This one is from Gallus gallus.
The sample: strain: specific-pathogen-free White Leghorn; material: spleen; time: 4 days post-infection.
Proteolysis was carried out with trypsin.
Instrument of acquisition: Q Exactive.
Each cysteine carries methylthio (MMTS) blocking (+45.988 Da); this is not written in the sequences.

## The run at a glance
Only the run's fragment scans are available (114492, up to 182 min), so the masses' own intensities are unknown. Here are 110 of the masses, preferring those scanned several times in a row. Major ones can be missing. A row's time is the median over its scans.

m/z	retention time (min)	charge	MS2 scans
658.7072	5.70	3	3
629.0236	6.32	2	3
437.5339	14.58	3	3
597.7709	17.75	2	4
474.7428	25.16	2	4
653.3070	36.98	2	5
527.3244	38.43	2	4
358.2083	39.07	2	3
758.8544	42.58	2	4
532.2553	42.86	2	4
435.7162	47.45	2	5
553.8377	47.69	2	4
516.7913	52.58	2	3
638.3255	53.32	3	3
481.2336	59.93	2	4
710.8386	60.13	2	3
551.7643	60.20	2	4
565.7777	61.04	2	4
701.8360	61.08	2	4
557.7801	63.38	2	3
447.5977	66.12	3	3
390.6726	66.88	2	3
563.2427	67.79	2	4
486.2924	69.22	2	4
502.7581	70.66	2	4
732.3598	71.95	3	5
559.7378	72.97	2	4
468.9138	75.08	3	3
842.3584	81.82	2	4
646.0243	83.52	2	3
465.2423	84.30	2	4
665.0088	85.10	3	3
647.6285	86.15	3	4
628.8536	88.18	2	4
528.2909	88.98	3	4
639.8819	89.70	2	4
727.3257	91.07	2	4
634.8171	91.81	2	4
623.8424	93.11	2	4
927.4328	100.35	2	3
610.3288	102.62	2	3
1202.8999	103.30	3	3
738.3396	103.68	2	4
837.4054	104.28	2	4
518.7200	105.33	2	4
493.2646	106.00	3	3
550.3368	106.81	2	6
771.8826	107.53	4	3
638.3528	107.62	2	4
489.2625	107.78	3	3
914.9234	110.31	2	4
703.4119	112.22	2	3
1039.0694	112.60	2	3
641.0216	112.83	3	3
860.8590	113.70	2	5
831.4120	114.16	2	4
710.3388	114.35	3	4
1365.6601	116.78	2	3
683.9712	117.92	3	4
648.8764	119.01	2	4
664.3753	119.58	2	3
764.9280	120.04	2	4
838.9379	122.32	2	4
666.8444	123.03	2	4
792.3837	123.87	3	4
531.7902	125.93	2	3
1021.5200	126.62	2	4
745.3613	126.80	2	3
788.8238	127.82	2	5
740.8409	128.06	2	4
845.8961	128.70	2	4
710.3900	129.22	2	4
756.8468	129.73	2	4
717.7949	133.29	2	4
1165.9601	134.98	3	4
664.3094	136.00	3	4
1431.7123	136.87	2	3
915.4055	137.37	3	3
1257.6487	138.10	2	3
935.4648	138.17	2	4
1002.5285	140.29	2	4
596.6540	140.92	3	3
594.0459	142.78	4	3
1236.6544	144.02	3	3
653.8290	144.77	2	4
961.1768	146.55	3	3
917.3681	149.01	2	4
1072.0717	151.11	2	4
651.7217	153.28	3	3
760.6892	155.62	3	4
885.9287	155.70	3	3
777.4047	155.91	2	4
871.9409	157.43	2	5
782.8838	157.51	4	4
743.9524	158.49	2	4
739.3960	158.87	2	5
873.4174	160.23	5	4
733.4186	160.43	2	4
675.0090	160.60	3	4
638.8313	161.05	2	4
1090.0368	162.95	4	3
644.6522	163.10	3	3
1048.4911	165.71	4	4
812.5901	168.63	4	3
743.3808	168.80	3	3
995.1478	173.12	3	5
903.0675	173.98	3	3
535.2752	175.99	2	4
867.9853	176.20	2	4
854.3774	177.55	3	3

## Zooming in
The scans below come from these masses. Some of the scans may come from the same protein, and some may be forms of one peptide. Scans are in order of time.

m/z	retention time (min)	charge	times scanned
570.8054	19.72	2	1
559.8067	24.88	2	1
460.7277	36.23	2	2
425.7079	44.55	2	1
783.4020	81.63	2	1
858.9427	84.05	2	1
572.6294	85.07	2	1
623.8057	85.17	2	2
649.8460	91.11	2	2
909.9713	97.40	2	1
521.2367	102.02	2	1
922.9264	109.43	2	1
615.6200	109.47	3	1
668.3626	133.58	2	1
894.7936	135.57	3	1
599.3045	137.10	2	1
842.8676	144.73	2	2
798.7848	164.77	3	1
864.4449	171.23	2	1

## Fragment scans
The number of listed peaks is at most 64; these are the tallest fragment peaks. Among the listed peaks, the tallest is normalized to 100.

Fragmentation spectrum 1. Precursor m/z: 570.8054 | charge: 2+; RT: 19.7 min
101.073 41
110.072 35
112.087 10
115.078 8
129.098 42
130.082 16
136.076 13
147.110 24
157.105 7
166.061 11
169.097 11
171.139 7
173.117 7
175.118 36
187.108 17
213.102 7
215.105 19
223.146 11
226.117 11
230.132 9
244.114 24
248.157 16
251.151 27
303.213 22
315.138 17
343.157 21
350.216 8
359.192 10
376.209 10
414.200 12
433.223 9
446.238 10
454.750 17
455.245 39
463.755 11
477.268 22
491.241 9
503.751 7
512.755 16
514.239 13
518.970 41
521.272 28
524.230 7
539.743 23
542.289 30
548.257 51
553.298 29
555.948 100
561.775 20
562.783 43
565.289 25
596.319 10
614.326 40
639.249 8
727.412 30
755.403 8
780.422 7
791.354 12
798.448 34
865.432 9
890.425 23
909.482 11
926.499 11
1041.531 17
Assigned peaks: y1 (147.110), y2 (248.157), y4 (477.268), y5 (614.326), y6 (727.412), y7 (798.448), y8 (926.499), y8^2 (463.755), y9 (1041.531), y9^2 (521.272), b2 (215.105), b3 (343.157), b4 (414.200), y3-17 (359.192), y5-18 (596.319), y7-18 (780.422), y8-17 (909.482), y8-18^2 (454.750), y8-17^2 (455.245), y9-17^2 (512.755), a2 (187.108), imm(H) (110.072)
Best match: VDQALHTQTK
Assignment confidence: 99%
From: Thimet oligopeptidase (THOP1, A0A8V1A9D7)

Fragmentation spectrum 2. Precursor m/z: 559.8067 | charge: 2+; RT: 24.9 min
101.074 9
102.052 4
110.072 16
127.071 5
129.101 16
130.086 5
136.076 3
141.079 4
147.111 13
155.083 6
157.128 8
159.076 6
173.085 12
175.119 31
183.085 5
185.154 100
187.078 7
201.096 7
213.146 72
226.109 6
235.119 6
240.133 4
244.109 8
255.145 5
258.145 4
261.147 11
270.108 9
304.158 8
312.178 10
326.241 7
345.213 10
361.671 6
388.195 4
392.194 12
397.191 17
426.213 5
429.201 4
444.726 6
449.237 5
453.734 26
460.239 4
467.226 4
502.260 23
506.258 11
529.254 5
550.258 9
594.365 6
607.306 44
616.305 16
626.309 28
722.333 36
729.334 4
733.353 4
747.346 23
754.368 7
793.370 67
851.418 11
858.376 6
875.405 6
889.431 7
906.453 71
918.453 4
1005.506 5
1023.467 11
Assigned peaks: y1 (175.119), y2 (312.178), y3 (449.237), y4 (506.258), y5 (607.306), y5^2 (304.158), y6 (722.333), y6^2 (361.671), y7 (793.370), y7^2 (397.191), y8 (906.453), y8^2 (453.734), b3 (326.241), y8-17 (889.431), y8-18^2 (444.726), int TG (159.076), imm(H) (110.072)
Best match: LVIADTGHHR
Assignment confidence: 99%
From: NHL repeat-containing protein 2 (NHLRC2, Q5ZI67)
Probably mixed in: GDAQMNPTER, charge 2, m/z 559.75; its peaks: y4 (502.260), y5 (616.305), y6 (747.346), y7 (875.405)

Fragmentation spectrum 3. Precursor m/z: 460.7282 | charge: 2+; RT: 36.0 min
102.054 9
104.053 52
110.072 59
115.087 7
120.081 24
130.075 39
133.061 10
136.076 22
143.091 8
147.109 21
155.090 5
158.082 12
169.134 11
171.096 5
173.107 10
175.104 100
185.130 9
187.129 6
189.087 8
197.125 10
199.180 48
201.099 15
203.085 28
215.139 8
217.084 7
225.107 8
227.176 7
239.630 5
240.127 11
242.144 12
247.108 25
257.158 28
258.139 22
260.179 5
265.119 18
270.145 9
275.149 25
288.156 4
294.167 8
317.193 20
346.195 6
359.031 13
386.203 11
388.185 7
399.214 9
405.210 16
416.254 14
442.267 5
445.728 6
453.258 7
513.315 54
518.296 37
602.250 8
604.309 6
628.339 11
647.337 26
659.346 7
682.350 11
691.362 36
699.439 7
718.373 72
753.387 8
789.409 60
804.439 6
Assigned peaks: y3 (405.210), y4 (518.296), y5 (647.337), y6 (718.373), y7 (789.409), b2 (203.085), y3-17 (388.185), y7-18^2 (386.203), imm(E) (102.054), imm(M) (104.053)
Best match: MAAELTER
Assignment confidence: 99%
From: Thimet oligopeptidase (THOP1, A0A8V1A9D7)

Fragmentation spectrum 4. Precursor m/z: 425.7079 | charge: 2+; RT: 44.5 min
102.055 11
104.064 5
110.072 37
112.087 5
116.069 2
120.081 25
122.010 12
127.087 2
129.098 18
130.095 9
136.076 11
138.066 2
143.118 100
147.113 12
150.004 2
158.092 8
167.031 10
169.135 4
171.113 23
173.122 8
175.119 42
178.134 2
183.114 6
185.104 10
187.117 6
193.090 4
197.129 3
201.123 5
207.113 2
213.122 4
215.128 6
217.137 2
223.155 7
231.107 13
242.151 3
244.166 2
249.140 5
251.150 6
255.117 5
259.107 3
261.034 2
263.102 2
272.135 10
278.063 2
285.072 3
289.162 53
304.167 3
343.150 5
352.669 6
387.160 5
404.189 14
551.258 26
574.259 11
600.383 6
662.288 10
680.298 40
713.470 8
Assigned peaks: y1 (175.119), y2 (289.162), y3 (404.189), y4 (551.258), y5 (680.298), b2 (171.113), y1-17 (158.092), y2-17 (272.135), y3-17 (387.160), y5-18 (662.288), a2 (143.118), int FD (263.102), imm(E) (102.055), imm(R-17) (112.087), imm(F) (120.081)
Best match: GLEFDNR
Assignment confidence: 99%
From: Thimet oligopeptidase (THOP1, A0A8V1A9D7)

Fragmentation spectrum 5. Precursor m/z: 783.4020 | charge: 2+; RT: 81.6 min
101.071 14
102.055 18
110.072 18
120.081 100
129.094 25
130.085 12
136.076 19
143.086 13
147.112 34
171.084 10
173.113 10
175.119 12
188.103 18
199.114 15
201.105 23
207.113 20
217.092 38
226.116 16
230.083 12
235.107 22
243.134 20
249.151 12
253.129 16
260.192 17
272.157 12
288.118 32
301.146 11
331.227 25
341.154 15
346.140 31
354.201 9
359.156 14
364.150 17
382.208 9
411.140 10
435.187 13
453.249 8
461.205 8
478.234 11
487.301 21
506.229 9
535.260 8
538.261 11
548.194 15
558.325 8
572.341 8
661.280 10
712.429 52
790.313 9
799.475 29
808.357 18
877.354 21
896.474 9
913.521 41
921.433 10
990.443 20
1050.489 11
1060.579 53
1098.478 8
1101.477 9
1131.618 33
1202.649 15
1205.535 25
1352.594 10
Assigned peaks: y1 (147.112), y3 (331.227), y7 (712.429), y8 (799.475), y9 (913.521), y10 (1060.579), y11 (1131.618), y12 (1202.649), b2 (235.107), b3 (364.150), b4 (435.187), b5 (506.229), y1-17 (130.085), y9-17 (896.474), b3-18 (346.140), a2 (207.113), int PQ (226.116), int SEA (288.118), int SEAA (359.156), int PQGV (382.208), int PQGVA (453.249), imm(Q) (101.071), imm(E) (102.055), imm(F) (120.081)
Best match: FSEAAFNSPQGVAIK
Assignment confidence: 99%
From: NHL repeat-containing protein 2 (NHLRC2, Q5ZI67)
Probably mixed in: NTFSQLSELHCDK, charge 2, m/z 784.35; its peaks: y4 (548.194), y5 (661.280), y7 (877.354), y8 (990.443), y10 (1205.535), y11 (1352.594)

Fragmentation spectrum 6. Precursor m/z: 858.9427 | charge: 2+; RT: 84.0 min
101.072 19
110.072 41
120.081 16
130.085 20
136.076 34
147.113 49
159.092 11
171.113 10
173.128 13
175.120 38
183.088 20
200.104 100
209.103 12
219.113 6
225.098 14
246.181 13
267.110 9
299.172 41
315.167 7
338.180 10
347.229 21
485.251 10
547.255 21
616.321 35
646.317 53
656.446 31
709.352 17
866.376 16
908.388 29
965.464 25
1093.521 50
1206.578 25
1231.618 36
Assigned peaks: y1 (147.113), y2 (246.181), y3 (347.229), y10 (1231.618), y10^2 (616.321), y11^2 (709.352), b2 (200.104), b3 (299.172), b4 (485.251), b7 (866.376), b8 (965.464), b9 (1093.521), b9^2 (547.255), b10 (1206.578), y1-17 (130.085), int HE (267.110), imm(Q) (101.072), imm(H) (110.072), imm(Y) (136.076), imm(W) (159.092)
Best match: AQVWHEDVQLYTVK isolated at M+1
Assignment confidence: 99%
From: Thimet oligopeptidase (THOP1, A0A8V1A9D7)

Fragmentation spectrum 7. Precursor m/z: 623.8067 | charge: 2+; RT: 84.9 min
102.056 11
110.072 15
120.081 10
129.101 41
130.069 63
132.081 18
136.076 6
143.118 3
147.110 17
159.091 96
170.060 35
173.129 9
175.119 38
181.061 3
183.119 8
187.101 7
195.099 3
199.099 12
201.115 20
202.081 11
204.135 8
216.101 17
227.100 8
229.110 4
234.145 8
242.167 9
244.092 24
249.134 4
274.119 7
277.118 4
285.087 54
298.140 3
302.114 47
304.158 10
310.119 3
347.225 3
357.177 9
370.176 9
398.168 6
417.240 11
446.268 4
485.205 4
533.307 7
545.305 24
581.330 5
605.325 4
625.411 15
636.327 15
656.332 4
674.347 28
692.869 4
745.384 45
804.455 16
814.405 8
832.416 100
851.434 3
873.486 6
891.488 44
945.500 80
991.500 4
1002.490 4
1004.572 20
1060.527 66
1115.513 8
Assigned peaks: y1 (175.119), y2 (304.158), y4 (545.305), y5 (674.347), y6 (745.384), y7 (832.416), y8 (945.500), y9 (1060.527), b2 (302.114), y5-18 (656.332), y7-18 (814.405), a2 (274.119), imm(E) (102.056), imm(W) (159.091)
Best match: WDLSAEQIER
Assignment confidence: 99%
From: Thimet oligopeptidase (THOP1, A0A8V1A9D7)

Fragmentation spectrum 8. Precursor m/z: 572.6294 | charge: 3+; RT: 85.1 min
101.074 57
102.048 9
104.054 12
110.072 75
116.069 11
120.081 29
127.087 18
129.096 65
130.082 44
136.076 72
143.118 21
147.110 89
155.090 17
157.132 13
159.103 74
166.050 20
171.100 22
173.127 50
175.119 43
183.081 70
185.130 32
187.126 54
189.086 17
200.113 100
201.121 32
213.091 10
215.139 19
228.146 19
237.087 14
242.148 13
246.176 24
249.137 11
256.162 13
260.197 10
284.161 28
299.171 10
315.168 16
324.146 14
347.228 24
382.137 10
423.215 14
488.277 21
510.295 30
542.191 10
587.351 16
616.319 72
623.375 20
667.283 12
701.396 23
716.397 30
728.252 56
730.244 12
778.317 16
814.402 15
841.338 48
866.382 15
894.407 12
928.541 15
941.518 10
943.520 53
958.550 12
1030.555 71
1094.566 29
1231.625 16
Assigned peaks: y1 (147.110), y2 (246.176), y3 (347.228), y4 (510.295), y5 (623.375), y9 (1094.566), y10 (1231.625), y10^2 (616.319), b3 (299.171), b7 (866.382), y13-17^2 (814.402), int HED (382.137), int VWH (423.215), imm(H) (110.072), imm(Y) (136.076)
Best match: AQVWHEDVQLYTVK
Assignment confidence: 99%
From: Thimet oligopeptidase (THOP1, A0A8V1A9D7)
Probably mixed in: ISGGLEVLAER, charge 2, m/z 572.32; its peaks: y1 (175.119), b2 (201.121), b4 (315.168), y5 (587.351), y6 (716.397), y9 (943.520), y10 (1030.555)

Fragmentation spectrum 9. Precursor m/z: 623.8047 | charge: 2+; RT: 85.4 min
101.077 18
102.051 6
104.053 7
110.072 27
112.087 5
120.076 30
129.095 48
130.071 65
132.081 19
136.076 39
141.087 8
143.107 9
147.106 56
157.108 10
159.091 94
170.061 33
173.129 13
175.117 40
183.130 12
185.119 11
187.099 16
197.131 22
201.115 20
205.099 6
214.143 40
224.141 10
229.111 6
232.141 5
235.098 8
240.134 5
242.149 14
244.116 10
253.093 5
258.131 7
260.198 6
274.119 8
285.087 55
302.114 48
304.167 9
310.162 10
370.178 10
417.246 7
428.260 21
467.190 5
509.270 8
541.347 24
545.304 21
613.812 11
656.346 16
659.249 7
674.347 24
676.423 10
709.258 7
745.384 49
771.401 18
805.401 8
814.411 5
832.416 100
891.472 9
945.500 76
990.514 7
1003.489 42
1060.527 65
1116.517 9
Same precursor as scan 7. The peaks in common include scan 7's b2, y1, y4, y5, y6, y7, y8 and y9.
Assigned peaks: y1 (175.117), y3 (417.246), y4 (545.304), y5 (674.347), y6 (745.384), y7 (832.416), y8 (945.500), y9 (1060.527), b2 (302.114), y1-18 (157.108), y7-18 (814.411), a2 (274.119), imm(R-17) (112.087), imm(W) (159.091)
Best match: WDLSAEQIER
Assignment confidence: 99%
From: Thimet oligopeptidase (THOP1, A0A8V1A9D7)

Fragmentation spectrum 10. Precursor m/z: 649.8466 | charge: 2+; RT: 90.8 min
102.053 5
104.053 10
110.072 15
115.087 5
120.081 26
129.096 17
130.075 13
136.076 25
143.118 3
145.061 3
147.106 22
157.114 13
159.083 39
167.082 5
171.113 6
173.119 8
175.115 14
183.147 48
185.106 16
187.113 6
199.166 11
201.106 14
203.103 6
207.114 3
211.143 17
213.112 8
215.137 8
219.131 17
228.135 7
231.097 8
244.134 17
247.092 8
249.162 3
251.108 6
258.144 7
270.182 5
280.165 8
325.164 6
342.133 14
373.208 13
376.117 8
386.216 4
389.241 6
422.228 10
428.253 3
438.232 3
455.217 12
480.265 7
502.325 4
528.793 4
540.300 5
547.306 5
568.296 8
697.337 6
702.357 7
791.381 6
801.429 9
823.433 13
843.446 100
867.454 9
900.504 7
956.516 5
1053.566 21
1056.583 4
Assigned peaks: y3 (389.241), y4 (502.325), y7 (843.446), y7^2 (422.228), y8 (956.516), y9 (1053.566), y2-18 (258.144), b5-18 (438.232), int PDE (342.133), int IPDE (455.217), int PDELL (568.296), int PDELLE (697.337)
Best match: TGSPIPDELLEK
Assignment confidence: 90%
From: Thimet oligopeptidase (THOP1, A0A8V1A9D7)

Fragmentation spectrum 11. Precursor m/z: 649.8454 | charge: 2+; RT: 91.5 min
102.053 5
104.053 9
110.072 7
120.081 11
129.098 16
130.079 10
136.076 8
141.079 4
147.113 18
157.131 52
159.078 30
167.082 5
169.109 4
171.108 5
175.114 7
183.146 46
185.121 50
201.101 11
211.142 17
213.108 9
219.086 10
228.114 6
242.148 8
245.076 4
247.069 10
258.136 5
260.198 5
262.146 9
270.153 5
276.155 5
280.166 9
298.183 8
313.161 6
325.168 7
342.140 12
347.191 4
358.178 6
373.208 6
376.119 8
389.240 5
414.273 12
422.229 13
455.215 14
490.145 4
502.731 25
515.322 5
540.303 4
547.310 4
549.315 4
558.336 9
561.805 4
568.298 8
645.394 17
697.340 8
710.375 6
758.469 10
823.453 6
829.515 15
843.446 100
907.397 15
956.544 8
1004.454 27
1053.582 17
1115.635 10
Same precursor as scan 10. Shared peaks include that scan's y3, y7, y7^2 and y9.
Assigned peaks: y1 (147.113), y2 (276.155), y3 (389.240), y7 (843.446), y7^2 (422.229), y8 (956.544), y9 (1053.582), b2 (159.078), y10-18^2 (561.805), int IPDE (455.215), int PDELL (568.298), int PDELLE (697.340)
Best match: TGSPIPDELLEK
Assignment confidence: 99%
From: Thimet oligopeptidase (THOP1, A0A8V1A9D7)

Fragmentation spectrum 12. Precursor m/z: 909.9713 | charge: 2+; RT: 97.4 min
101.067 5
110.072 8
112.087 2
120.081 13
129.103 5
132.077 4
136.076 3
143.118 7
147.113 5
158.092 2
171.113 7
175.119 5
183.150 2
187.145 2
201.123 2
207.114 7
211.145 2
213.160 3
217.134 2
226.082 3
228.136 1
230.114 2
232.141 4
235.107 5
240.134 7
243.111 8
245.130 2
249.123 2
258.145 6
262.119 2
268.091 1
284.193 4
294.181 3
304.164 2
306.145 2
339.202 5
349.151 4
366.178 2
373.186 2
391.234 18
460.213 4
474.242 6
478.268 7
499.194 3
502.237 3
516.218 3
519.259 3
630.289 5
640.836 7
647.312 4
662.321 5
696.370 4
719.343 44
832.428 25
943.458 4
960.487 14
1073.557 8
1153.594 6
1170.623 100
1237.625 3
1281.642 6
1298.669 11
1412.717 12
Assigned peaks: y1 (175.119), y2 (232.141), y4 (474.242), y6 (662.321), y7 (719.343), y8 (832.428), y9 (960.487), y11 (1170.623), y13 (1412.717), b2 (171.113), b3 (258.145), b5 (519.259), b6 (647.312), y1-17 (158.092), y9-17 (943.458), y11-17 (1153.594), y12-18^2 (640.836), b3-18 (240.134), b6-17 (630.289), a2 (143.118), int PL-28 (183.150), int IS (201.123), int SF-28 (207.114), int PL (211.145), int SF (235.107), int NQ (243.111), int FN (262.119), int QPL (339.202), int SFN (349.151), imm(R-17) (112.087), imm(F) (120.081)
Best match: GISFNQPLQIGSTNQGR isolated at M+2
Assignment confidence: 99%
From: NHL repeat-containing protein 2 (NHLRC2, Q5ZI67)

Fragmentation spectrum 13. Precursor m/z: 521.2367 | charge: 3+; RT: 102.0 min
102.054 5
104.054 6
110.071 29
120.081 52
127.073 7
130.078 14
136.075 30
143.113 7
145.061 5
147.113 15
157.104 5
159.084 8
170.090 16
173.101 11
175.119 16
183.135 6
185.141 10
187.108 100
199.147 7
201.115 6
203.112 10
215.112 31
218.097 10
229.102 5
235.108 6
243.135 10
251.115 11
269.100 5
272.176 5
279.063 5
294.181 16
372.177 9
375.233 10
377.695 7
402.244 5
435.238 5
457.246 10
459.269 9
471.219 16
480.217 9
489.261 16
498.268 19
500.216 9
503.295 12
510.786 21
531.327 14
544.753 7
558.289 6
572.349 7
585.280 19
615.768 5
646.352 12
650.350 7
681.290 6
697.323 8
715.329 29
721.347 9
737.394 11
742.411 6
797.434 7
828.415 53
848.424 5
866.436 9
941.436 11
Assigned peaks: y1 (147.113), y8 (941.436), y8^2 (471.219), y9^2 (544.753), b10^2 (585.280), y12-18^2 (715.329), a2 (218.097), imm(M) (104.054), imm(H) (110.071), imm(F) (120.081)
Best match: NMLDFPQHVSPCK
Assignment confidence: 90%
From: Thimet oligopeptidase (THOP1, A0A8V1A9D7)

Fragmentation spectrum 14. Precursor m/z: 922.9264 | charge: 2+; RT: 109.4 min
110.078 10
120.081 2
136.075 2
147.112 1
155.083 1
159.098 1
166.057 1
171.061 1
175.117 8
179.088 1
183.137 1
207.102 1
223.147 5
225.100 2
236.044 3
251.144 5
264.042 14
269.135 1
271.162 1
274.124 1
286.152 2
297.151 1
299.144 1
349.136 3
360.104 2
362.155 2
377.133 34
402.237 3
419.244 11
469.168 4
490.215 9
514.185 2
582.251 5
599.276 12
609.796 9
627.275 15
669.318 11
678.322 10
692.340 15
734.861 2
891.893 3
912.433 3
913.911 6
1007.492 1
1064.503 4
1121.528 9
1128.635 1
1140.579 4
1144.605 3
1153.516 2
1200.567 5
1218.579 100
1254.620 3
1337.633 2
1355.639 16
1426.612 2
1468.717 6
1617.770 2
Assigned peaks: y1 (175.117), y3 (419.244), y6 (692.340), y9 (1007.492), y10 (1064.503), y11 (1121.528), y12 (1218.579), y12^2 (609.796), y13 (1355.639), y13^2 (678.322), y14 (1468.717), y14^2 (734.861), b3 (377.133), b4 (490.215), b5 (627.275), b11 (1153.516), b14 (1426.612), y12-18 (1200.567), y13-18 (1337.633), y13-18^2 (669.318), b3-17 (360.104), a3 (349.136), a5 (599.276), parent-18^2 (913.911), int PG (155.083)
Best match: NCILHPGGSLDASDMLR
Assignment confidence: 99%
From: Thimet oligopeptidase (THOP1, A0A8V1A9D7)

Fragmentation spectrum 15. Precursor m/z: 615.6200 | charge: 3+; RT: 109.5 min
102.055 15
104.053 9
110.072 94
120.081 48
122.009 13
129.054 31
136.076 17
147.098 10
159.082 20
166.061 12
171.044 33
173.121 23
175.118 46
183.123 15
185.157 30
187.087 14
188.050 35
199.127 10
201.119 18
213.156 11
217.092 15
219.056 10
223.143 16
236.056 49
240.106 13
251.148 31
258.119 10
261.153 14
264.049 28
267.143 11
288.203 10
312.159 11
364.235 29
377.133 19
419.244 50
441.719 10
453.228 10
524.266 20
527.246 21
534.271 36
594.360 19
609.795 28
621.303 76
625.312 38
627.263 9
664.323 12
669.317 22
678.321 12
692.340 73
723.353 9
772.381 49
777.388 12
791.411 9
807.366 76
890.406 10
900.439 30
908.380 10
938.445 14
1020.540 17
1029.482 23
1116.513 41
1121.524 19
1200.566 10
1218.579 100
Same neutral mass as scan 14, at another charge and at about the same time. The peaks in common include that scan's b3, y1, y3, y6, y11, y12, y12^2 and y13^2.
Assigned peaks: y1 (175.118), y2 (288.203), y3 (419.244), y4 (534.271), y5 (621.303), y6 (692.340), y7 (807.366), y11 (1121.524), y12 (1218.579), y12^2 (609.795), y13^2 (678.321), y15^2 (791.411), b2 (264.049), b3 (377.133), y12-18 (1200.566), y13-18^2 (669.317), b9-17 (908.380), a2 (236.056), int LH (251.148), int ILH (364.235), int PGGSLD (527.246), imm(M) (104.053), imm(H) (110.072)
Best match: NCILHPGGSLDASDMLR
Assignment confidence: 99%
From: Thimet oligopeptidase (THOP1, A0A8V1A9D7)

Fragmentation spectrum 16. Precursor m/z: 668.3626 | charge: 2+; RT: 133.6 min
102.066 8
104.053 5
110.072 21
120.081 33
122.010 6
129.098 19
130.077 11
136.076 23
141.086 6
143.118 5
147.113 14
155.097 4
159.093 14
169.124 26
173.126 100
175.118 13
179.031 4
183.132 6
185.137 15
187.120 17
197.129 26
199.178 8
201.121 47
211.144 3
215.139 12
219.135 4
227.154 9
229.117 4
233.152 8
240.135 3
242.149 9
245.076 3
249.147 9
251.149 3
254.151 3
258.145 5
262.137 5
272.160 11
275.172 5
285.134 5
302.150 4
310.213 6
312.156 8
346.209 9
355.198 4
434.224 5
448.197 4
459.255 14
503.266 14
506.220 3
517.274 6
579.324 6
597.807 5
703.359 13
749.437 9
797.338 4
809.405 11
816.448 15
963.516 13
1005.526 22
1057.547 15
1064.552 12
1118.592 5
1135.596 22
Assigned peaks: y1 (147.113), y2 (275.172), y3 (346.209), y6 (703.359), y7 (816.448), y8 (963.516), y9 (1064.552), y10 (1135.596), b2 (201.121), b3 (272.160), y2-17 (258.145), b3-18 (254.151), b4-18 (355.198), a2 (173.126), int LD (229.117), int DE (245.076), imm(F) (120.081)
Best match: TVATFLDELAQK
Assignment confidence: 99%
From: Thimet oligopeptidase (THOP1, A0A8V1A9D7)

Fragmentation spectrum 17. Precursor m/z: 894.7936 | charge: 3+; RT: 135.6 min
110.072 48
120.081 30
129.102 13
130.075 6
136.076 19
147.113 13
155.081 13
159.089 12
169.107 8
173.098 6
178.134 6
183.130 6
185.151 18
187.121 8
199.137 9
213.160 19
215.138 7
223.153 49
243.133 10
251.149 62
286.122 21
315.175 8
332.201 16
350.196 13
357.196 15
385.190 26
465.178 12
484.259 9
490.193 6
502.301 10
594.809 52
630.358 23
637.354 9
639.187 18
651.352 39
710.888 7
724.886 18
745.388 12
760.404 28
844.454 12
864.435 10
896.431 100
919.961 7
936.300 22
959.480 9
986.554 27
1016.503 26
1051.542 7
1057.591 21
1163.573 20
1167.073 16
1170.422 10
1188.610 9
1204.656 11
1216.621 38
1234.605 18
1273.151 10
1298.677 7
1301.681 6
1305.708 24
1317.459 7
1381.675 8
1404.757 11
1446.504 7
Assigned peaks: y1 (147.113), y5 (502.301), y7 (630.358), y8 (745.388), y9 (844.454), y10 (959.480), y11 (1016.503), y12 (1163.573), y13 (1234.605), y14 (1381.675), y23^2 (1167.073), y24^2 (1216.621), y25^2 (1273.151), b2 (251.149), b8 (864.435), b11 (1188.610), b11^2 (594.809), b12 (1301.681), b12^2 (651.352), b13^2 (724.886), b14^2 (760.404), b17^2 (919.961), y1-18 (129.102), a2 (223.153), int LV (213.160), imm(H) (110.072), imm(F) (120.081)
Best match: HLVGGERDPLNLFAFGDVDGAGINAK
Assignment confidence: 99%
From: NHL repeat-containing protein 2 (NHLRC2, Q5ZI67)

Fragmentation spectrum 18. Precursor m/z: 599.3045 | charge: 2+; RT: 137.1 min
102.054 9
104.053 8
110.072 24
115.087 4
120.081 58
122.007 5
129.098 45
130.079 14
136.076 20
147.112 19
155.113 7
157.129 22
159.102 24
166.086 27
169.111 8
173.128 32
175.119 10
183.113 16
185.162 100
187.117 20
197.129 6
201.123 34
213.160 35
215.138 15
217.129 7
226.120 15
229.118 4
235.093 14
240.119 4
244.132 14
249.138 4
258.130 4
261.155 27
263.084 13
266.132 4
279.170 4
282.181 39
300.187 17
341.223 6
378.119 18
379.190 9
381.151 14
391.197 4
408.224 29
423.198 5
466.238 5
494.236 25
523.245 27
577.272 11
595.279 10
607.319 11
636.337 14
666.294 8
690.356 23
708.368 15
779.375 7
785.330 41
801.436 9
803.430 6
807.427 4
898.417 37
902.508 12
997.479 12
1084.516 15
Assigned peaks: y1 (147.112), y2 (261.155), y3 (408.224), y4 (523.245), y5 (636.337), y6 (785.330), y7 (898.417), y8 (997.479), y9 (1084.516), b2 (201.123), b3 (300.187), y2-17 (244.132), y3-17 (391.197), b2-18 (183.113), b3-18 (282.181), a2 (173.128), imm(F) (120.081)
Best match: LSVLCIDFNK
Assignment confidence: 99%
From: Thimet oligopeptidase (THOP1, A0A8V1A9D7)

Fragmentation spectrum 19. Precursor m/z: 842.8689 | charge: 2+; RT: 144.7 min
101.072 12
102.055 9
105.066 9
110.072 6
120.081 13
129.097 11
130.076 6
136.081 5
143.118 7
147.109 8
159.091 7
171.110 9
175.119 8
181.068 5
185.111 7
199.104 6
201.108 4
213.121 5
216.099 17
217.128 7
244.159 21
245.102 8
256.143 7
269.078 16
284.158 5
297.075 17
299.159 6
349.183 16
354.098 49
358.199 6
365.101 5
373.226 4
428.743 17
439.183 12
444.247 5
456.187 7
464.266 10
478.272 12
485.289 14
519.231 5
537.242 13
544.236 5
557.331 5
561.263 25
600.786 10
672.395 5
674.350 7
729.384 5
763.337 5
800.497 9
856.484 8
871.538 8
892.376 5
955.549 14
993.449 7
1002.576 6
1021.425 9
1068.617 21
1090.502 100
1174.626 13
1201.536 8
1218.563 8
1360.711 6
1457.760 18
Assigned peaks: y1 (175.119), y3 (349.183), y5 (561.263), y6 (674.350), y9 (993.449), y10 (1090.502), y11 (1218.563), b2 (297.075), b3 (354.098), y5-17 (544.236), y10-17^2 (537.242), y11-17 (1201.536), y11-18^2 (600.786), a2 (269.078), imm(Q) (101.072), imm(F) (120.081)
Best match: CFGLQPGCLLPDSSR
Assignment confidence: 99%
From: Thimet oligopeptidase (THOP1, A0A8V1A9D7)

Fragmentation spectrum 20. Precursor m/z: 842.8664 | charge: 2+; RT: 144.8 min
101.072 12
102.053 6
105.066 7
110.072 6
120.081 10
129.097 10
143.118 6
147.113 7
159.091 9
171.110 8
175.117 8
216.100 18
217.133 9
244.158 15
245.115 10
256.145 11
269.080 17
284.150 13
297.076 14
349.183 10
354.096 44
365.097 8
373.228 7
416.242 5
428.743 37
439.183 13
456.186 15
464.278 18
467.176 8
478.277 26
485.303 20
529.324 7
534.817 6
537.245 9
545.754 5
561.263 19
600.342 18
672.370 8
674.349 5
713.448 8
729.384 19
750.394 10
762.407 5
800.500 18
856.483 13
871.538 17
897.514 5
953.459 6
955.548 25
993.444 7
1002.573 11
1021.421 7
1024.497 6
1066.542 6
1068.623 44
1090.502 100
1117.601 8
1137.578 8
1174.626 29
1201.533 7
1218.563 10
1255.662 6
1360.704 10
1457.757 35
Same precursor as scan 19 and at about the same time. Recurring here: that scan's b3, y1, y3, y5, y6, y9, y10 and y11.
Assigned peaks: y1 (175.117), y3 (349.183), y5 (561.263), y6 (674.349), y9 (993.444), y10 (1090.502), y10^2 (545.754), y11 (1218.563), b2 (297.076), b3 (354.096), b4 (467.176), y10-17^2 (537.245), y11-17 (1201.533), a2 (269.080), a4 (439.183), imm(Q) (101.072), imm(F) (120.081)
Best match: CFGLQPGCLLPDSSR
Assignment confidence: 99%
From: Thimet oligopeptidase (THOP1, A0A8V1A9D7)

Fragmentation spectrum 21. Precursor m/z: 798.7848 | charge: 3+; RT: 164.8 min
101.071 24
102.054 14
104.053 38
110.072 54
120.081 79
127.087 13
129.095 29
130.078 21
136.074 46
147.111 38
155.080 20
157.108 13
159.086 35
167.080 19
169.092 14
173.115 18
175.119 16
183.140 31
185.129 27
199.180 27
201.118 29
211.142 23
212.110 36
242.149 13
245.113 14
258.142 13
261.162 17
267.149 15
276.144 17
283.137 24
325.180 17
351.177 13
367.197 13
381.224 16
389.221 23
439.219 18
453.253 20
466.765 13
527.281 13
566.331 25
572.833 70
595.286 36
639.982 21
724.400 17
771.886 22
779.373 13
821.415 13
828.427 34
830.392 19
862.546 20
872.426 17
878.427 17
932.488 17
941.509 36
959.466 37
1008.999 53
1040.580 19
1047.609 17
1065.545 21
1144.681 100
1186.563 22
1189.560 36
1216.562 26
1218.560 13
Assigned peaks: y1 (147.111), y7 (862.546), y9 (1047.609), y10 (1144.681), y10^2 (572.833), b7 (724.400), int APN (283.137), int PSLSAA (527.281), int PNIQL (566.331), imm(Q) (101.071), imm(F) (120.081)
Best match: SAPNIQLPSLSAAPGQTIQFLLK
Assignment confidence: 60%
From: NHL repeat-containing protein 2 (NHLRC2, Q5ZI67), if the peptide is right

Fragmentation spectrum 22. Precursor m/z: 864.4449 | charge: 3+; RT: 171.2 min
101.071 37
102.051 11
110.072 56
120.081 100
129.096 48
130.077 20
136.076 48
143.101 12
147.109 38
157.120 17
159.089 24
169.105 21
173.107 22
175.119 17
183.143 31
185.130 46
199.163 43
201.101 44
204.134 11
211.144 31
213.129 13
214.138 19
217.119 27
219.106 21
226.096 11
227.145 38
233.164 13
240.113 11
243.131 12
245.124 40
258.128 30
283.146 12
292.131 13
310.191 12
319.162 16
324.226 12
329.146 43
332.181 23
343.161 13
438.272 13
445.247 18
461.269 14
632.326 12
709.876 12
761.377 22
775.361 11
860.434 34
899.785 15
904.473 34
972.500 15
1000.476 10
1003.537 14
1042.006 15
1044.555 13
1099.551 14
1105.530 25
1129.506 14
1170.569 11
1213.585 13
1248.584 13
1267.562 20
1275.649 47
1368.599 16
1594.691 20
Assigned peaks: y4 (461.269), y8 (904.473), y9 (1003.537), y11 (1267.562), y12 (1368.599), y14 (1594.691), b4 (445.247), imm(Q) (101.071)
Best match: ILSMLPILNPETCDVTDNLSVQK isolated at M+2
Assignment confidence: 75%
From: NHL repeat-containing protein 2 (NHLRC2, Q5ZI67), if the peptide is right

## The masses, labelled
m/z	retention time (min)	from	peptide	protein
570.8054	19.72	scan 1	VDQALHTQTK	THOP1
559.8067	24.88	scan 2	LVIADTGHHR	NHLRC2
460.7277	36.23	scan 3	MAAELTER	THOP1
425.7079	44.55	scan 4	GLEFDNR	THOP1
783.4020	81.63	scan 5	FSEAAFNSPQGVAIK	NHLRC2
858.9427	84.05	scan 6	AQVWHEDVQLYTVK isolated at M+1	THOP1
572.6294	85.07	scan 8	AQVWHEDVQLYTVK	THOP1
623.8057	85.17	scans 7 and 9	WDLSAEQIER	THOP1
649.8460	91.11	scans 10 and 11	TGSPIPDELLEK	THOP1
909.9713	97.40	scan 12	GISFNQPLQIGSTNQGR isolated at M+2	NHLRC2
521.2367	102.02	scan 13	NMLDFPQHVSPCK	THOP1
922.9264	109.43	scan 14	NCILHPGGSLDASDMLR	THOP1
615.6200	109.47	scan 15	NCILHPGGSLDASDMLR	THOP1
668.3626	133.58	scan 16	TVATFLDELAQK	THOP1
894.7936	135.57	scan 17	HLVGGERDPLNLFAFGDVDGAGINAK	NHLRC2
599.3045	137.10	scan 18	LSVLCIDFNK	THOP1
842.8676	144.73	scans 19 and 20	CFGLQPGCLLPDSSR	THOP1
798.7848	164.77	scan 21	SAPNIQLPSLSAAPGQTIQFLLK (uncertain)	NHLRC2, if the peptide is right
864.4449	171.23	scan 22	ILSMLPILNPETCDVTDNLSVQK isolated at M+2 (uncertain)	NHLRC2, if the peptide is right

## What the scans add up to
- Scans 1, 3, 4, 6, 7, 8, 9, 10, 11, 13, 14, 15, 16, 18, 19 and 20: 11 peptides of Thimet oligopeptidase (THOP1, A0A8V1A9D7). These scans cover residues 24-41, 78-90, 169-178, 288-299, 323-329, 385-398, 425-439, 525-536, 558-567 and 641-657 of its 686 residues.
- Scans 2, 5, 12 and 17: 4 peptides of NHL repeat-containing protein 2 (NHLRC2, Q5ZI67). These scans cover residues 233-242, 268-282, 443-468 and 698-714 of its 727 residues. Scans 21 and 22 may belong here too.